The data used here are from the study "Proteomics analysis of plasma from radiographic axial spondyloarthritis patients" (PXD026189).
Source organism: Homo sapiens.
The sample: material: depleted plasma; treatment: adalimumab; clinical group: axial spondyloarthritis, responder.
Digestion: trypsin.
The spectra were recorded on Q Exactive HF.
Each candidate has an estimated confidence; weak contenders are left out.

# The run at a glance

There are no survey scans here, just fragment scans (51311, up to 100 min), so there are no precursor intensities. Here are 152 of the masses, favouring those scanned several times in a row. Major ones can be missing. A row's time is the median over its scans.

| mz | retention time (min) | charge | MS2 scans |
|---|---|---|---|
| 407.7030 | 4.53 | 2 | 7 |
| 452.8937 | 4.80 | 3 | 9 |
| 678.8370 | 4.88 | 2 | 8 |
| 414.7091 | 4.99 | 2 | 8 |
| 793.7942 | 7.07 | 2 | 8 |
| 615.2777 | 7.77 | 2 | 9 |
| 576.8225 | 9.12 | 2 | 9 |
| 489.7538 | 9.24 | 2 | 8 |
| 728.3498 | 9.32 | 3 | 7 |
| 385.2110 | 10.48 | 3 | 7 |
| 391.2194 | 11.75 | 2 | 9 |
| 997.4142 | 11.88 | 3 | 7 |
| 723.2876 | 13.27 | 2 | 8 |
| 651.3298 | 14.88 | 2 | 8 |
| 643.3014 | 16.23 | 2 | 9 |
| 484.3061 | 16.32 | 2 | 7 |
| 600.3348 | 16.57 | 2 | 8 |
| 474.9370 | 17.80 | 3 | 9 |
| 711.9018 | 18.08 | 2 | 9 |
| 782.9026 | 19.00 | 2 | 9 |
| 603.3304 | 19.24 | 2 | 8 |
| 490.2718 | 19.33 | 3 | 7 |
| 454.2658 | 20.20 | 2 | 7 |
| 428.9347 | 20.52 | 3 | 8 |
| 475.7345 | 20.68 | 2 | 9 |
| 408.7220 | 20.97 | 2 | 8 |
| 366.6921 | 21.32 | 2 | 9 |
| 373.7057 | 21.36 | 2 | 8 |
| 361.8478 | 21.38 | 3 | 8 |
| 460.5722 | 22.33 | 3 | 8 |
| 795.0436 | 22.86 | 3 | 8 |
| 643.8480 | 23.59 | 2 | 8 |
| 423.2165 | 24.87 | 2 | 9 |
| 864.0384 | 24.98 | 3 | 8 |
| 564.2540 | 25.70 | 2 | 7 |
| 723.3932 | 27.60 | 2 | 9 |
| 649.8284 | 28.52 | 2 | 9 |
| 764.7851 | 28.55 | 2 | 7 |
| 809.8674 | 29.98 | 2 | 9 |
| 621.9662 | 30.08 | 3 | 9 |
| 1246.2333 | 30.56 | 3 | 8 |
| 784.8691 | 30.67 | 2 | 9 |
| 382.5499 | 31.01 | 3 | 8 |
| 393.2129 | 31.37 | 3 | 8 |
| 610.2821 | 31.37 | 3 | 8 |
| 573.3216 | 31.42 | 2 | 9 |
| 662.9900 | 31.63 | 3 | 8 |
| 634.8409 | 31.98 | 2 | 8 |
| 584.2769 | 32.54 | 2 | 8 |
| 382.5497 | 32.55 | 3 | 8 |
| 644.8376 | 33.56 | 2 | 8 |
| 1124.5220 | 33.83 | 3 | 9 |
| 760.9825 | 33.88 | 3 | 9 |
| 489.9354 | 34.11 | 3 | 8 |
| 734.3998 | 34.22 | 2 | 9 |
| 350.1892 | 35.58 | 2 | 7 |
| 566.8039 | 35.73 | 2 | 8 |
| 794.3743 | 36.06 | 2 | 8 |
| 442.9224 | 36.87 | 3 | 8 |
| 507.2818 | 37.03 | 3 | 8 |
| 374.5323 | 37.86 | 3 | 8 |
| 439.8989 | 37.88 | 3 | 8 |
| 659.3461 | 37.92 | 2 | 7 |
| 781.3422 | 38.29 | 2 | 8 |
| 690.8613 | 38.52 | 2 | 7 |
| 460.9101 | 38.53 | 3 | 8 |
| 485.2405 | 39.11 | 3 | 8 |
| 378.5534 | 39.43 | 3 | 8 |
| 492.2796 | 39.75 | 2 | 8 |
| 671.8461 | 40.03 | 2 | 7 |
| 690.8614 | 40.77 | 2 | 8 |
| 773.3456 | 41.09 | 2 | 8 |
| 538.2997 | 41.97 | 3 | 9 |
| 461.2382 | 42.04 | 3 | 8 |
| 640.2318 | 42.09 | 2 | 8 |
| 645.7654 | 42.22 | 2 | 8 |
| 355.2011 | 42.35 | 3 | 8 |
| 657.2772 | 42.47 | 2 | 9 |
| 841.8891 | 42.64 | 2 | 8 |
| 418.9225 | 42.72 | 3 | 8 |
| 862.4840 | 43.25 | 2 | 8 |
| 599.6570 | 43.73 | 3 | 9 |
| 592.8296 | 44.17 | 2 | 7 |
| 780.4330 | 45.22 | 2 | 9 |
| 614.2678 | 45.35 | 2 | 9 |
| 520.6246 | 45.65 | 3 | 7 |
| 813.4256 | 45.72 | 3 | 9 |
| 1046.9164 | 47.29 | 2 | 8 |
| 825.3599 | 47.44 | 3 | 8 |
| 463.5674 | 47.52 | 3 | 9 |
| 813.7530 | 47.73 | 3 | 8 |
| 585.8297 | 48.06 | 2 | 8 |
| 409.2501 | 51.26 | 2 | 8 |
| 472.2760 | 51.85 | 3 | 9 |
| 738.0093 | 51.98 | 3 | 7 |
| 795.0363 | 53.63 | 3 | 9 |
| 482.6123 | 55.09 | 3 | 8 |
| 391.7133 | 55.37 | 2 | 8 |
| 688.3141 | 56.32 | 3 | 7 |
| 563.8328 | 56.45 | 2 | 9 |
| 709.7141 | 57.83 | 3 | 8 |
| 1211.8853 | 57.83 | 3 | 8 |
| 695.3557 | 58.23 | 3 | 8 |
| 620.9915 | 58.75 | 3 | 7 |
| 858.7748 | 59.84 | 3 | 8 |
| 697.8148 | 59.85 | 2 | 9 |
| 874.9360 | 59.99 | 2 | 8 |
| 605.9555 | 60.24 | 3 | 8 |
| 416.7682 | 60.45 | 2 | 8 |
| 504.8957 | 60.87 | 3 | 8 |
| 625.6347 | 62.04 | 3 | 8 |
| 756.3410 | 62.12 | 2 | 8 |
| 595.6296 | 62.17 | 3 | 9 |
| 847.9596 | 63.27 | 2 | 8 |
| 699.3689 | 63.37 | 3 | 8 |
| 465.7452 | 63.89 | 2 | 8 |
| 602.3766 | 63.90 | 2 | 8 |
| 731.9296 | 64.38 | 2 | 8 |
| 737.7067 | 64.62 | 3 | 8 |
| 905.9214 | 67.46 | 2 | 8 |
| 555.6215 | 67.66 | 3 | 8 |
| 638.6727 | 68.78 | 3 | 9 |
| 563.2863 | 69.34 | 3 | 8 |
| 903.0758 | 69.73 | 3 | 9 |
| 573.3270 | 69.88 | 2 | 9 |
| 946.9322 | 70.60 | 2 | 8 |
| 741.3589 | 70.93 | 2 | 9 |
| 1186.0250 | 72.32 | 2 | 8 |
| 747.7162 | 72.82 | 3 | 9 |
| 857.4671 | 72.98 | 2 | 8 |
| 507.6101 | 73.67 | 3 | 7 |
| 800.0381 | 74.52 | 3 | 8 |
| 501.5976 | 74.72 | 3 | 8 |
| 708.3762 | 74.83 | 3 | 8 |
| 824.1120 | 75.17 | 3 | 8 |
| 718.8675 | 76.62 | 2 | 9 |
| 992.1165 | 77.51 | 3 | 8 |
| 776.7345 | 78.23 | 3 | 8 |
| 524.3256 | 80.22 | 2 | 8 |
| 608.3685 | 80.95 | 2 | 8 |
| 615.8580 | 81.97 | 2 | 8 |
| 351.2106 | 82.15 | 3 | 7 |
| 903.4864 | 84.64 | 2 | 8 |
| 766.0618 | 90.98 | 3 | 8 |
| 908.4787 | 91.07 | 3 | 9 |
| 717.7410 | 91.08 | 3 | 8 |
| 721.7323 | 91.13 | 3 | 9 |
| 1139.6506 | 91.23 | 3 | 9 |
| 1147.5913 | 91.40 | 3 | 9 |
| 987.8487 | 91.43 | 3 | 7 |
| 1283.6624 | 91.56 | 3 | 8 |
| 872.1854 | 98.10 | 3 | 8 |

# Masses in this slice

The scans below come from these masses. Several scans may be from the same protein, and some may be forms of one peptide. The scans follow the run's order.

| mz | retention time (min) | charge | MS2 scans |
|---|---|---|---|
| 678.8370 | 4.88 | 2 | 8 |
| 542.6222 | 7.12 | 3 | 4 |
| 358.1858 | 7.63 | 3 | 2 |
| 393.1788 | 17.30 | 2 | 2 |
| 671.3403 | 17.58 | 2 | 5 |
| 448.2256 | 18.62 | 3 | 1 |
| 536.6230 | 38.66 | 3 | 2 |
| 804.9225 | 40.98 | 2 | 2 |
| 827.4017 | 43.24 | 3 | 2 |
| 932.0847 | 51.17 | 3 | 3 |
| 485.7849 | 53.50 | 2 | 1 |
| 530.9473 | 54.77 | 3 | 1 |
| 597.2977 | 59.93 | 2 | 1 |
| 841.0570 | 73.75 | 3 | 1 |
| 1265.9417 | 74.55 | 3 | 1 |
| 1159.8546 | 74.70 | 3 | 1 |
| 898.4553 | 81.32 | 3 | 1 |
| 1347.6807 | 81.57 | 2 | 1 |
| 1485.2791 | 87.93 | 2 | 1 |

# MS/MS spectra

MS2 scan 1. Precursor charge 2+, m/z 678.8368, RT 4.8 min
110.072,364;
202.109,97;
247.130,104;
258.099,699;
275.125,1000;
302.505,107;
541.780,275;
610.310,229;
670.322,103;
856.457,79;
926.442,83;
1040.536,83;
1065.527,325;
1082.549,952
Ions assigned:
mz,ion
856.457,y7
1082.549,y9
541.780,y9^2+
610.310,y10^2+
275.125,b2
1065.527,y9-17
247.130,a2
670.322,prec-17^2+
110.072,imm H
Assignment: HHPEHFSGRPR, 90%
Protein: Fibronectin (FN1, P02751)

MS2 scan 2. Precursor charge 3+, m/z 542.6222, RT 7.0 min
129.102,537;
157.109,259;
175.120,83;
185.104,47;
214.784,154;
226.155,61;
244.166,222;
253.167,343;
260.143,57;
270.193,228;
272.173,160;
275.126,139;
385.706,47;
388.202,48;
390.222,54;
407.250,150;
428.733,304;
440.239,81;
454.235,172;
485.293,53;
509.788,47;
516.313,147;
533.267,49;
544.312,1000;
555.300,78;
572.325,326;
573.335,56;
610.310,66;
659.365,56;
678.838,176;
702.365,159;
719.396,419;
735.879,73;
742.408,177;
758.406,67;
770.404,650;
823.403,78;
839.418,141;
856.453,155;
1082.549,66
Relative to scan 1, the neutral mass is about 269.19 Da heavier. Shared peaks include scan 1's y7, y9 and y10^2+. Shifted by that mass: scan 1's b2 to 544.312 (b4 here).
Ions assigned:
mz,ion
175.120,y1
272.173,y2
485.293,y4
572.325,y5
719.396,y6
856.453,y7
428.733,y7^2+
1082.549,y9
610.310,y10^2+
678.838,y11^2+
270.193,b2
407.250,b3
544.312,b4
770.404,b6
385.706,b6^2+
454.235,b7^2+
157.109,y1-18
555.300,y5-17
702.365,y6-17
839.418,y7-17
533.267,y9-17^2+
253.167,b2-17
390.222,b3-17
516.313,a4
742.408,a6
275.126,int(HH)
Assignment: IRHHPEHFSGRPR, 99%
Protein: Fibronectin (FN1, P02751)

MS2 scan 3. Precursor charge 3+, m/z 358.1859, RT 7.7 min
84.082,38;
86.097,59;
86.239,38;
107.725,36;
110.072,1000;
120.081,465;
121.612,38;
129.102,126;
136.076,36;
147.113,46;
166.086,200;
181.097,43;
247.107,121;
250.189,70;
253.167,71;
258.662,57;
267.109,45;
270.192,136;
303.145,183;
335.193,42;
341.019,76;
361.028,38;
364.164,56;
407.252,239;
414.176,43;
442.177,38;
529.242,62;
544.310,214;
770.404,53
Relative to scan 2, this peptide measures about 553.31 Da lighter. Recurring here: that scan's b2, b3, b4 and b6. Moved by the same mass: scan 2's y6 to 166.086 (y1 here), y7 to 303.145 (y2 here), y9 to 529.242 (y4 here).
Ions assigned:
mz,ion
166.086,y1
303.145,y2
529.242,y4
270.192,b2
407.252,b3
544.310,b4
770.404,b6
414.176,y3-18
253.167,b2-17
267.109,int(EH)
364.164,int(HPE)
86.097,imm L/I
110.072,imm H
120.081,imm F
Assignment: IRHHPEHF, 99%
Protein: Fibronectin (FN1, P02751)

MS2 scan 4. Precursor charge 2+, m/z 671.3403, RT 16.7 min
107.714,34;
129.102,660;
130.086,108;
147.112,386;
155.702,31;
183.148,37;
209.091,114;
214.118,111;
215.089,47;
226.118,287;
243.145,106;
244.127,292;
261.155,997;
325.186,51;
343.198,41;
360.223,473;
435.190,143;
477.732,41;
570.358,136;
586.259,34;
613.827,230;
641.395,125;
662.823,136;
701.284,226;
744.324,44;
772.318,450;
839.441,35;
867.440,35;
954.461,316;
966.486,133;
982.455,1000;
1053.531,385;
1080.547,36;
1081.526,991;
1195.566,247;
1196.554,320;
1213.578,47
Ions assigned:
mz,ion
147.112,y1
261.155,y2
360.223,y3
570.358,y5
641.395,y6
613.827,y11^2+
586.259,b5
701.284,b6
772.318,b7
435.190,b8^2+
982.455,b9
1081.526,b10
1195.566,b11
129.102,y1-18
130.086,y1-17
243.145,y2-18
244.127,y2-17
343.198,y3-17
744.324,a7
954.461,a9
1053.531,a10
662.823,prec-17^2+
214.118,int(VN)
Assignment: DGQERDAPIVNK, 99%
Protein: Fibronectin (FN1, P02751)

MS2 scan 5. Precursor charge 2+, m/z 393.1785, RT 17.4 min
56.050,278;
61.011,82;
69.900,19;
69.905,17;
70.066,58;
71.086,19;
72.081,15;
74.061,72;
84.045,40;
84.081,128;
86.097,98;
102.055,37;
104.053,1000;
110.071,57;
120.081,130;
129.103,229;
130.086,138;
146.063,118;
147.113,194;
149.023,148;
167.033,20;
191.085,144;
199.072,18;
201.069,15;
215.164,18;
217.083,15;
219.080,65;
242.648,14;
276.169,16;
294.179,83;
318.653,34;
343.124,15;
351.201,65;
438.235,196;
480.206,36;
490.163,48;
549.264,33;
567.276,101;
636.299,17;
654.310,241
Ions assigned:
mz,ion
147.113,y1
294.179,y2
351.201,y3
438.235,y4
567.276,y5
654.310,y6
219.080,b2
129.103,y1-18
130.086,y1-17
276.169,y2-18
549.264,y5-18
636.299,y6-18
318.653,y6-18^2+
201.069,b2-18
191.085,a2
199.072,int(SE-18)
217.083,int(SE)
84.045,imm E-18
84.081,imm K-17
102.055,imm E
104.053,imm M
120.081,imm F
Assignment: MSESGFK, 99%
Protein: Fibronectin (FN1, P02751)

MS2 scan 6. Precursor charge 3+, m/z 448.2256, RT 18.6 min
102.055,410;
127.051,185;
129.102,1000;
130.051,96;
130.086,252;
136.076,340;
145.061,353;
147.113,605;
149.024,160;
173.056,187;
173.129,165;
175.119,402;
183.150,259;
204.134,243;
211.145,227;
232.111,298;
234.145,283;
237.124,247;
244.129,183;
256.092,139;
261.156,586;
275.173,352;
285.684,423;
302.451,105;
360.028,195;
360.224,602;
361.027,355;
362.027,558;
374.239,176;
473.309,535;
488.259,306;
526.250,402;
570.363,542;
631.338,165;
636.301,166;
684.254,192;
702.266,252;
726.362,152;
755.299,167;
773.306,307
Against scan 4, this peptide measures about 0.99 Da heavier. Recurring here: that scan's y1, y2, y3 and y5. Moved by the same mass: scan 4's b6 to 702.266, b7 to 773.306.
Ions assigned:
mz,ion
147.113,y1
261.156,y2
360.224,y3
473.309,y4
570.363,y5
285.684,y5^2+
173.056,b2
702.266,b6
773.306,b7
129.102,y1-18
130.086,y1-17
244.129,y2-17
684.254,b6-18
755.299,b7-18
145.061,a2
183.150,int(PI-28)
211.145,int(PI)
102.055,imm E
Assignment: DGQ[+0.9840]ERDAPIVNK, 85% or DGQER[+0.9840]DAPIVNK, 5%
The fragments leave the site open.
Protein: Fibronectin (FN1, P02751)

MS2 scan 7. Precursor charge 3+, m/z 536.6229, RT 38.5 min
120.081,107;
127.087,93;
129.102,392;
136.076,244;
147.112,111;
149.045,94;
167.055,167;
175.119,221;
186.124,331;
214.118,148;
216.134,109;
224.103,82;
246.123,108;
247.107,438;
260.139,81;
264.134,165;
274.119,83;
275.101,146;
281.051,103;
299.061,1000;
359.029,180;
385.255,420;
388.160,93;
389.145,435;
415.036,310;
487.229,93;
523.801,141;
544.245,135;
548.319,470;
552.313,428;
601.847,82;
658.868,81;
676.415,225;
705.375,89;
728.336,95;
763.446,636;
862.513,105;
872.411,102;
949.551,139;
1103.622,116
Ions assigned:
mz,ion
175.119,y1
385.255,y3
548.319,y4
676.415,y5
763.446,y6
862.513,y7
949.551,y8
523.801,y9^2+
1103.622,y10
552.313,y10^2+
601.847,y11^2+
658.868,y12^2+
274.119,b2-18
275.101,b2-17
388.160,b3-18
389.145,b3-17
487.229,b4-18
544.245,b5-18
728.336,b7-18
264.134,a2
186.124,int(NV-28)
214.118,int(NV)
216.134,int(SK)
136.076,imm Y
Assignment: QYNVGPSVSKYPLR, 99%
Protein: Fibronectin (FN1, P02751)

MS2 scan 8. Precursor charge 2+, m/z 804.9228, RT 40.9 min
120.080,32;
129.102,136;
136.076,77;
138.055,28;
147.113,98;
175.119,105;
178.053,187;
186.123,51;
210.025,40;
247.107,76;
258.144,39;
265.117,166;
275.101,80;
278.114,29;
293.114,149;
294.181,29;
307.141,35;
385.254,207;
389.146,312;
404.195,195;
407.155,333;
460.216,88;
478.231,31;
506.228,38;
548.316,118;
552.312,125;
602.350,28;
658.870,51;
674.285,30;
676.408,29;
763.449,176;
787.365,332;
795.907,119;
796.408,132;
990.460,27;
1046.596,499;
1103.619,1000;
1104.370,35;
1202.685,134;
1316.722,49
Against scan 7, the neutral mass is about 0.98 Da heavier. Recurring here: scan 7's y1, y3, y4, y5, y6, y10, y10^2+ and y12^2+.
Ions assigned:
mz,ion
175.119,y1
385.254,y3
548.316,y4
676.408,y5
763.449,y6
1046.596,y9
1103.619,y10
552.312,y10^2+
1202.685,y11
1316.722,y12
658.870,y12^2+
293.114,b2
407.155,b3
506.228,b4
275.101,b2-18
389.146,b3-18
265.117,a2
478.231,a4
795.907,prec-18^2+
796.408,prec-17^2+
278.114,int(YN)
136.076,imm Y
Assignment: Q[+0.9840]YNVGPSVSKYPLR, 99%
Protein: Fibronectin (FN1, P02751)

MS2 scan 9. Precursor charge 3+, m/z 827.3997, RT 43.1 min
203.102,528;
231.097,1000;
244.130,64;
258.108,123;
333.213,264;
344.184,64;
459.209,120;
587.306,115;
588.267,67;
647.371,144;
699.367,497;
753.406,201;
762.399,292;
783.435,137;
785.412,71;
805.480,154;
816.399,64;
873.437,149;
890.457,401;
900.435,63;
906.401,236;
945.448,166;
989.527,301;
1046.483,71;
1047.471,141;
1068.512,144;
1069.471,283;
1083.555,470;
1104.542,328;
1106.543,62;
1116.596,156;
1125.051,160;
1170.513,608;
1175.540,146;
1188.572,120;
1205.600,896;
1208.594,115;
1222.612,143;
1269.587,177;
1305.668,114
Ions assigned:
mz,ion
333.213,y3
647.371,y6
762.399,y7
890.457,y8
989.527,y9
1104.542,y10
1205.600,y11
1068.512,y19^2+
1125.051,y20^2+
231.097,b2
344.184,b3
459.209,b4
587.306,b5
900.435,b8
1047.471,b9
588.267,b10^2+
873.437,y8-17
1188.572,y11-17
203.102,a2
244.130,int(DK)
Assignment: TEIDKPSQ[+0.9840]M[+15.9949]QVTDVQDNSISVK isolated at M+1, 85% or TEIDKPSQM[+15.9949]Q[+0.9840]VTDVQDNSISVK isolated at M+1, 5%
Protein: Fibronectin (FN1, P02751)

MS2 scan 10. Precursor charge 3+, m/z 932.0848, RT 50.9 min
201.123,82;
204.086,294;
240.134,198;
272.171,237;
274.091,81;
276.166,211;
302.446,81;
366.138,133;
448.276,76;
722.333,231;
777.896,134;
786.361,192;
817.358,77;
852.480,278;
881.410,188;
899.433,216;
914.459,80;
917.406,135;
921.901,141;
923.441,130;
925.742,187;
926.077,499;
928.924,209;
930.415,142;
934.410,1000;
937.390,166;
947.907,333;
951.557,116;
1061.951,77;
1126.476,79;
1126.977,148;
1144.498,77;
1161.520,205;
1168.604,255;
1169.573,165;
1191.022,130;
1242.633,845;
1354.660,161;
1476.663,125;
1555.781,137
Ions assigned:
mz,ion
817.358,y6
917.406,y15^2+
1061.951,y17^2+
925.742,prec-17^3+
926.077,prec-17^3+ iso1
Assignment: LISVEQEC[+57.0215]C[+57.0215]LDPTSQTNC[+57.0215]FHEPK isolated at M+2, 45%
Protein: Multiple epidermal growth factor-like domains protein 8 (MEGF8, Q7Z7M0), if the peptide is right

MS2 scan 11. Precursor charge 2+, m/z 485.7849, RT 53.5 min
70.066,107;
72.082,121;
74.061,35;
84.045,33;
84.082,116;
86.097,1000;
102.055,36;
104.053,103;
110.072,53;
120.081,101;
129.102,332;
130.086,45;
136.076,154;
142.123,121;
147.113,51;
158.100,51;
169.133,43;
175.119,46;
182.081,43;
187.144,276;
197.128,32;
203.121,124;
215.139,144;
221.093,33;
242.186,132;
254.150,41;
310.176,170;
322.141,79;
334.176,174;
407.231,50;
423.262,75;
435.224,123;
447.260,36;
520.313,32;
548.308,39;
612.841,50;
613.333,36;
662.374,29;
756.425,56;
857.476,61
Ions assigned:
mz,ion
182.081,y1
310.176,y2
423.262,y3
756.425,y6
857.476,y7
215.139,b2
435.224,b4
548.308,b5
197.128,b2-18
254.150,b3-18
187.144,a2
407.231,a4
520.313,a5
221.093,int(GY)
242.186,int(IK)
322.141,int(TGY)
334.176,int(GYI)
447.260,int(GYII)
74.061,imm T
84.082,imm K-17
86.097,imm L/I
136.076,imm Y
Assignment: ITGYIIKY, 99%
Protein: Fibronectin (FN1, P02751)

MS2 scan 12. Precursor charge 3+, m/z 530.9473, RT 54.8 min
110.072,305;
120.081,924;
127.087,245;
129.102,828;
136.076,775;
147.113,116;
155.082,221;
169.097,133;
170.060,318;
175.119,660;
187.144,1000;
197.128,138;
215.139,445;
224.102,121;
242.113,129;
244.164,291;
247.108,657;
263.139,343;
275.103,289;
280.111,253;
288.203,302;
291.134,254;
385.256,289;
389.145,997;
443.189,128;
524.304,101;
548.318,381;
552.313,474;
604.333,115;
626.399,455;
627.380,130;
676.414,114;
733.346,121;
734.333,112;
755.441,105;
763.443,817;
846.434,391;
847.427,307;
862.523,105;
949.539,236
Against scan 7, the neutral mass is about 17.03 Da lighter. The peaks in common include scan 7's y1, y3, y4, y5, y6, y7, y8 and y10^2+.
Ions assigned:
mz,ion
175.119,y1
288.203,y2
385.256,y3
548.318,y4
676.414,y5
763.443,y6
862.523,y7
949.539,y8
552.313,y10^2+
275.103,b2
389.145,b3
247.108,a2
127.087,int(GP-28)
155.082,int(GP)
224.102,int(GPS-18)
242.113,int(GPS)
136.076,imm Y
Assignment: [-17.0265]-QYNVGPSVSKYPLR, 99%
Protein: Fibronectin (FN1, P02751)

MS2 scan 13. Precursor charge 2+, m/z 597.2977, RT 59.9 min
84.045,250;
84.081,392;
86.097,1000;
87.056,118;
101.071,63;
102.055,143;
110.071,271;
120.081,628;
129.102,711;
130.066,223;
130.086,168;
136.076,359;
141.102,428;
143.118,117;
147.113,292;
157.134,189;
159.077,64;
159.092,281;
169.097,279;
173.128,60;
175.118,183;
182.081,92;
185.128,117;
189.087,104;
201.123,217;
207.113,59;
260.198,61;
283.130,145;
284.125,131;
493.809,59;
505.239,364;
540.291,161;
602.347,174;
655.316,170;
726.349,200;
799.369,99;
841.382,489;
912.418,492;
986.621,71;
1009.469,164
Ions assigned:
mz,ion
175.118,y1
540.291,y4
655.316,y5
726.349,y6
841.382,y7
912.418,y8
1009.469,y9
505.239,y9^2+
185.128,b2
157.134,a2
141.102,int(AP-28)
169.097,int(AP)
284.125,int(PAN[+0.9840])
86.097,imm L/I
120.081,imm F
Assignment: IAPAN[+0.9840]ADFAFR, 99%
Protein: Kallistatin (SERPINA4, P29622)

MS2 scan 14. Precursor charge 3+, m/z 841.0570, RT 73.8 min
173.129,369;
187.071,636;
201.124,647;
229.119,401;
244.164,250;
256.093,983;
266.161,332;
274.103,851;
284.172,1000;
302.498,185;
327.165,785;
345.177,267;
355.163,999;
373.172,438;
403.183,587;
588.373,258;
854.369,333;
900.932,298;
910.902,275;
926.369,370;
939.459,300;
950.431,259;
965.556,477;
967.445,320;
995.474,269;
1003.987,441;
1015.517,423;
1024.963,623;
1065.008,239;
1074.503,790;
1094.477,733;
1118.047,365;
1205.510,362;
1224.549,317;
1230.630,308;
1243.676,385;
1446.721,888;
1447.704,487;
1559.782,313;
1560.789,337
Ions assigned:
mz,ion
910.902,y16^2+
403.183,b3
1074.503,b10
1094.477,b19^2+
Assignment: MDRPLSSSAEAEEELEWQVASR isolated at M+1, 15% or REHTHPSM[+15.9949]HRDGPPLLENAHSS, 10% or MDRPLSSSAEAEEELEWQ[+0.9840]VASR, 10%
Protein: Protein ITPRID2 (ITPRID2, P28290), if the peptide is right

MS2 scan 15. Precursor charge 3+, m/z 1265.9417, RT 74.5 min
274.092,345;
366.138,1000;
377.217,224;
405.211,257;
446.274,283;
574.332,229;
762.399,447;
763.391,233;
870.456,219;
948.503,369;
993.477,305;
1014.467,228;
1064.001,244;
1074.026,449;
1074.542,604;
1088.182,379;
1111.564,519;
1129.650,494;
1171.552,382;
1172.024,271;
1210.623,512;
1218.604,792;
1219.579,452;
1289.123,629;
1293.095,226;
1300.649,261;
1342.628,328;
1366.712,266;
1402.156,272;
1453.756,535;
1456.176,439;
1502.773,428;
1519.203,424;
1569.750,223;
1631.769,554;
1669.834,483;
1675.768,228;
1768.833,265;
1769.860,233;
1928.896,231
Ions assigned:
mz,ion
446.274,y3
574.332,y4
762.399,y6
948.503,y8
1111.564,y9
1210.623,y10
1366.712,y12
1453.756,y13
1669.834,y15
1928.896,y17
1289.123,y23^2+
1402.156,y25^2+
1519.203,y27^2+
1631.769,y29^2+
405.211,b4
993.477,b9
1219.579,b11
1014.467,b18^2+
1064.001,b19^2+
1172.024,b21^2+
1675.768,b31^2+
1768.833,b32^2+
377.217,a4
Assignment: AAVYQ[+0.9840]PQPHPQ[+0.9840]PPPYGHC[+57.0215]VTDSGVVYSVGMQWLK, 85% or AAVYQPQPHPQ[+0.9840]PPPYGHC[+57.0215]VTDSGVVYSVGMQWLK isolated at M+1, 10%
A deamidated peptide is hard to tell from a heavier isotope of the unmodified one.
Protein: Fibronectin (FN1, P02751)

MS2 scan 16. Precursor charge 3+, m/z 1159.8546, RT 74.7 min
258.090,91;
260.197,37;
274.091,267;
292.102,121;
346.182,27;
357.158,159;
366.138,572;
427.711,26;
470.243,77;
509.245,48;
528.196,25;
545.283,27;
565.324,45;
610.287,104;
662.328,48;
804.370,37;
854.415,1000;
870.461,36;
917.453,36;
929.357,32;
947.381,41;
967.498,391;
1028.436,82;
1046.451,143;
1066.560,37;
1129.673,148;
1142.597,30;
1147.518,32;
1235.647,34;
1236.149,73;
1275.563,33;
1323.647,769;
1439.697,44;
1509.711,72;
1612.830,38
Ions assigned:
mz,ion
346.182,y3
509.245,y4
610.287,y5
854.415,y7
427.711,y7^2+
967.498,y8
1066.560,y9
1323.647,y11
662.328,y11^2+
1509.711,y13
947.381,b9
1046.451,b10
1275.563,b12
1028.436,b10-18
258.090,int(PC[+57.0215])
357.158,int(PC[+57.0215]V)
470.243,int(PC[+57.0215]VL)
Assignment: NGVSC[+57.0215]QETAVTQTYGGNSNGEPC[+57.0215]VLPFTYNGR, 90%
Protein: Fibronectin (FN1, P02751)

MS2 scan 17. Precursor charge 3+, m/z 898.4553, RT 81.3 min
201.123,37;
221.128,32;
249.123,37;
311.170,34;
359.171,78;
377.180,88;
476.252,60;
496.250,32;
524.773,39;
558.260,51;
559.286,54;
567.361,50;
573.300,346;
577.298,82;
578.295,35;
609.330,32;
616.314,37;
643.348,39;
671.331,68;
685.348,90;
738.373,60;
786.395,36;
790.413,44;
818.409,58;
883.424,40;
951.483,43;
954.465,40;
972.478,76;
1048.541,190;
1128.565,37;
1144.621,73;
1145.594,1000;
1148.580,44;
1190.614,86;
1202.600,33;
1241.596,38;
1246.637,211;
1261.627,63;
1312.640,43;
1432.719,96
Ions assigned:
mz,ion
496.250,y4
609.330,y5
738.373,y6
951.483,y8
1048.541,y9
524.773,y9^2+
1145.594,y10
573.300,y10^2+
1246.637,y11
1432.719,y12
249.123,b2
377.180,b3
476.252,b4
577.298,b5
1261.627,b12
1128.565,y10-17
359.171,b3-18
559.286,b5-18
221.128,a2
201.123,int(VT)
311.170,int(PNV)
Assignment: FTQVTPTSLSAQWTPPNVQ[+0.9840]LTGYR, 98%
Protein: Fibronectin (FN1, P02751)

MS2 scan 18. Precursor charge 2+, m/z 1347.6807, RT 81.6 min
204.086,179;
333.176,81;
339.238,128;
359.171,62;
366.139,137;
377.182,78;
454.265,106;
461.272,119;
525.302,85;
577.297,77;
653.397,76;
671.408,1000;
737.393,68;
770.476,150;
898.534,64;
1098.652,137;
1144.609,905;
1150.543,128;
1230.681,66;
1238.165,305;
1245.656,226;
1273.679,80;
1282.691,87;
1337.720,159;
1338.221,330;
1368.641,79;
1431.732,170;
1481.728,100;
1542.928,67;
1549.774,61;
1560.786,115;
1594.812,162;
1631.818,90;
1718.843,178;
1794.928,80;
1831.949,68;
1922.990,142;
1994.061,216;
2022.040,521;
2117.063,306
Ions assigned:
mz,ion
737.393,y6
1144.609,y10
1245.656,y11
1431.732,y12
1560.786,y13
1631.818,y14
1718.843,y15
1831.949,y16
2117.063,y19
377.182,b3
577.297,b5
359.171,b3-18
Assignment: FTQVTPTSLSAQ[+0.9840]WTPPNVQLTGYR isolated at M+1, 90%
Protein: Fibronectin (FN1, P02751)

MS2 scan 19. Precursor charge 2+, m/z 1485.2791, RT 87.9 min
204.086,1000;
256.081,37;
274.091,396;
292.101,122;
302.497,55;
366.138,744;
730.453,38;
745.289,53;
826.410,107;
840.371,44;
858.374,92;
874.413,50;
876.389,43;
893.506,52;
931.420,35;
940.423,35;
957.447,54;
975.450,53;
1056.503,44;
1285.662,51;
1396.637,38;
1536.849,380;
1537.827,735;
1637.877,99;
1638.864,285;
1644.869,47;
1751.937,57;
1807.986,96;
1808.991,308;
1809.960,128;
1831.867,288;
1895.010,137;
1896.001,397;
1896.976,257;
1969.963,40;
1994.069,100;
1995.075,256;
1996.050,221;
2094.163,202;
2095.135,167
Ions assigned:
mz,ion
730.453,y6
893.506,y7
1537.827,y13
1638.864,y14
1751.937,y15
1808.991,y16
1896.001,y17
1995.075,y18
2094.163,y19
876.389,b9
975.450,b10
745.289,b8-18
858.374,b9-18
957.447,b10-18
1056.503,b11-18
Assignment: EVTSDSGSIVVSGLTPGVEYVYTIQ[+0.9840]VLR, 80%
Protein: Fibronectin (FN1, P02751), if the peptide is right

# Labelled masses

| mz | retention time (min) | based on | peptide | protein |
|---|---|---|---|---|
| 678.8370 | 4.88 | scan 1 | HHPEHFSGRPR | FN1 |
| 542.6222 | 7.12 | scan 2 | IRHHPEHFSGRPR | FN1 |
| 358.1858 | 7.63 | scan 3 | IRHHPEHF | FN1 |
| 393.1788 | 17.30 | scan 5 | MSESGFK | FN1 |
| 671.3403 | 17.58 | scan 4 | DGQERDAPIVNK | FN1 |
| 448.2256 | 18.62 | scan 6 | DGQ[+0.9840]ERDAPIVNK (site uncertain) | FN1 |
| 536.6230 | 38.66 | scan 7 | QYNVGPSVSKYPLR | FN1 |
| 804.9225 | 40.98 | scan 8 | Q[+0.9840]YNVGPSVSKYPLR | FN1 |
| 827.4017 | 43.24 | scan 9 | TEIDKPSQ[+0.9840]M[+15.9949]QVTDVQDNSISVK isolated at M+1 | FN1 |
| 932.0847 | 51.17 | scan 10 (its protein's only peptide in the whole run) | LISVEQEC[+57.0215]C[+57.0215]LDPTSQTNC[+57.0215]FHEPK isolated at M+2 (only a guess) | MEGF8, if the peptide is right (rests on one peptide) |
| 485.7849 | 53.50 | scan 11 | ITGYIIKY | FN1 |
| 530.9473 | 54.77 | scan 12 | [-17.0265]-QYNVGPSVSKYPLR | FN1 |
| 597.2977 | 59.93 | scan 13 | IAPAN[+0.9840]ADFAFR | SERPINA4 |
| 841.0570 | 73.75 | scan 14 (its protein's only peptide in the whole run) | MDRPLSSSAEAEEELEWQVASR isolated at M+1 (only a guess) | ITPRID2, if the peptide is right (rests on one peptide) |
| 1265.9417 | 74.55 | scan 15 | AAVYQ[+0.9840]PQPHPQ[+0.9840]PPPYGHC[+57.0215]VTDSGVVYSVGMQWLK | FN1 |
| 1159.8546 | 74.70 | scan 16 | NGVSC[+57.0215]QETAVTQTYGGNSNGEPC[+57.0215]VLPFTYNGR | FN1 |
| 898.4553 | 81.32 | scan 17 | FTQVTPTSLSAQWTPPNVQ[+0.9840]LTGYR | FN1 |
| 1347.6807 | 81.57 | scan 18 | FTQVTPTSLSAQ[+0.9840]WTPPNVQLTGYR isolated at M+1 | FN1 |
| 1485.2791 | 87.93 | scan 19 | EVTSDSGSIVVSGLTPGVEYVYTIQ[+0.9840]VLR (uncertain) | FN1, if the peptide is right |

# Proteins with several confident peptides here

- Scans 1, 2, 3, 4, 5, 6, 7, 8, 9, 11, 12, 15, 16, 17 and 18: 11 peptides of Fibronectin (FN1, P02751). These scans cover residues 291-324, 338-369, 1041-1054, 1158-1169, 1481-1493, 1631-1652, 1821-1844, 2021-2028 and 2315-2321 of its 2477 residues. Scan 19 may belong here too.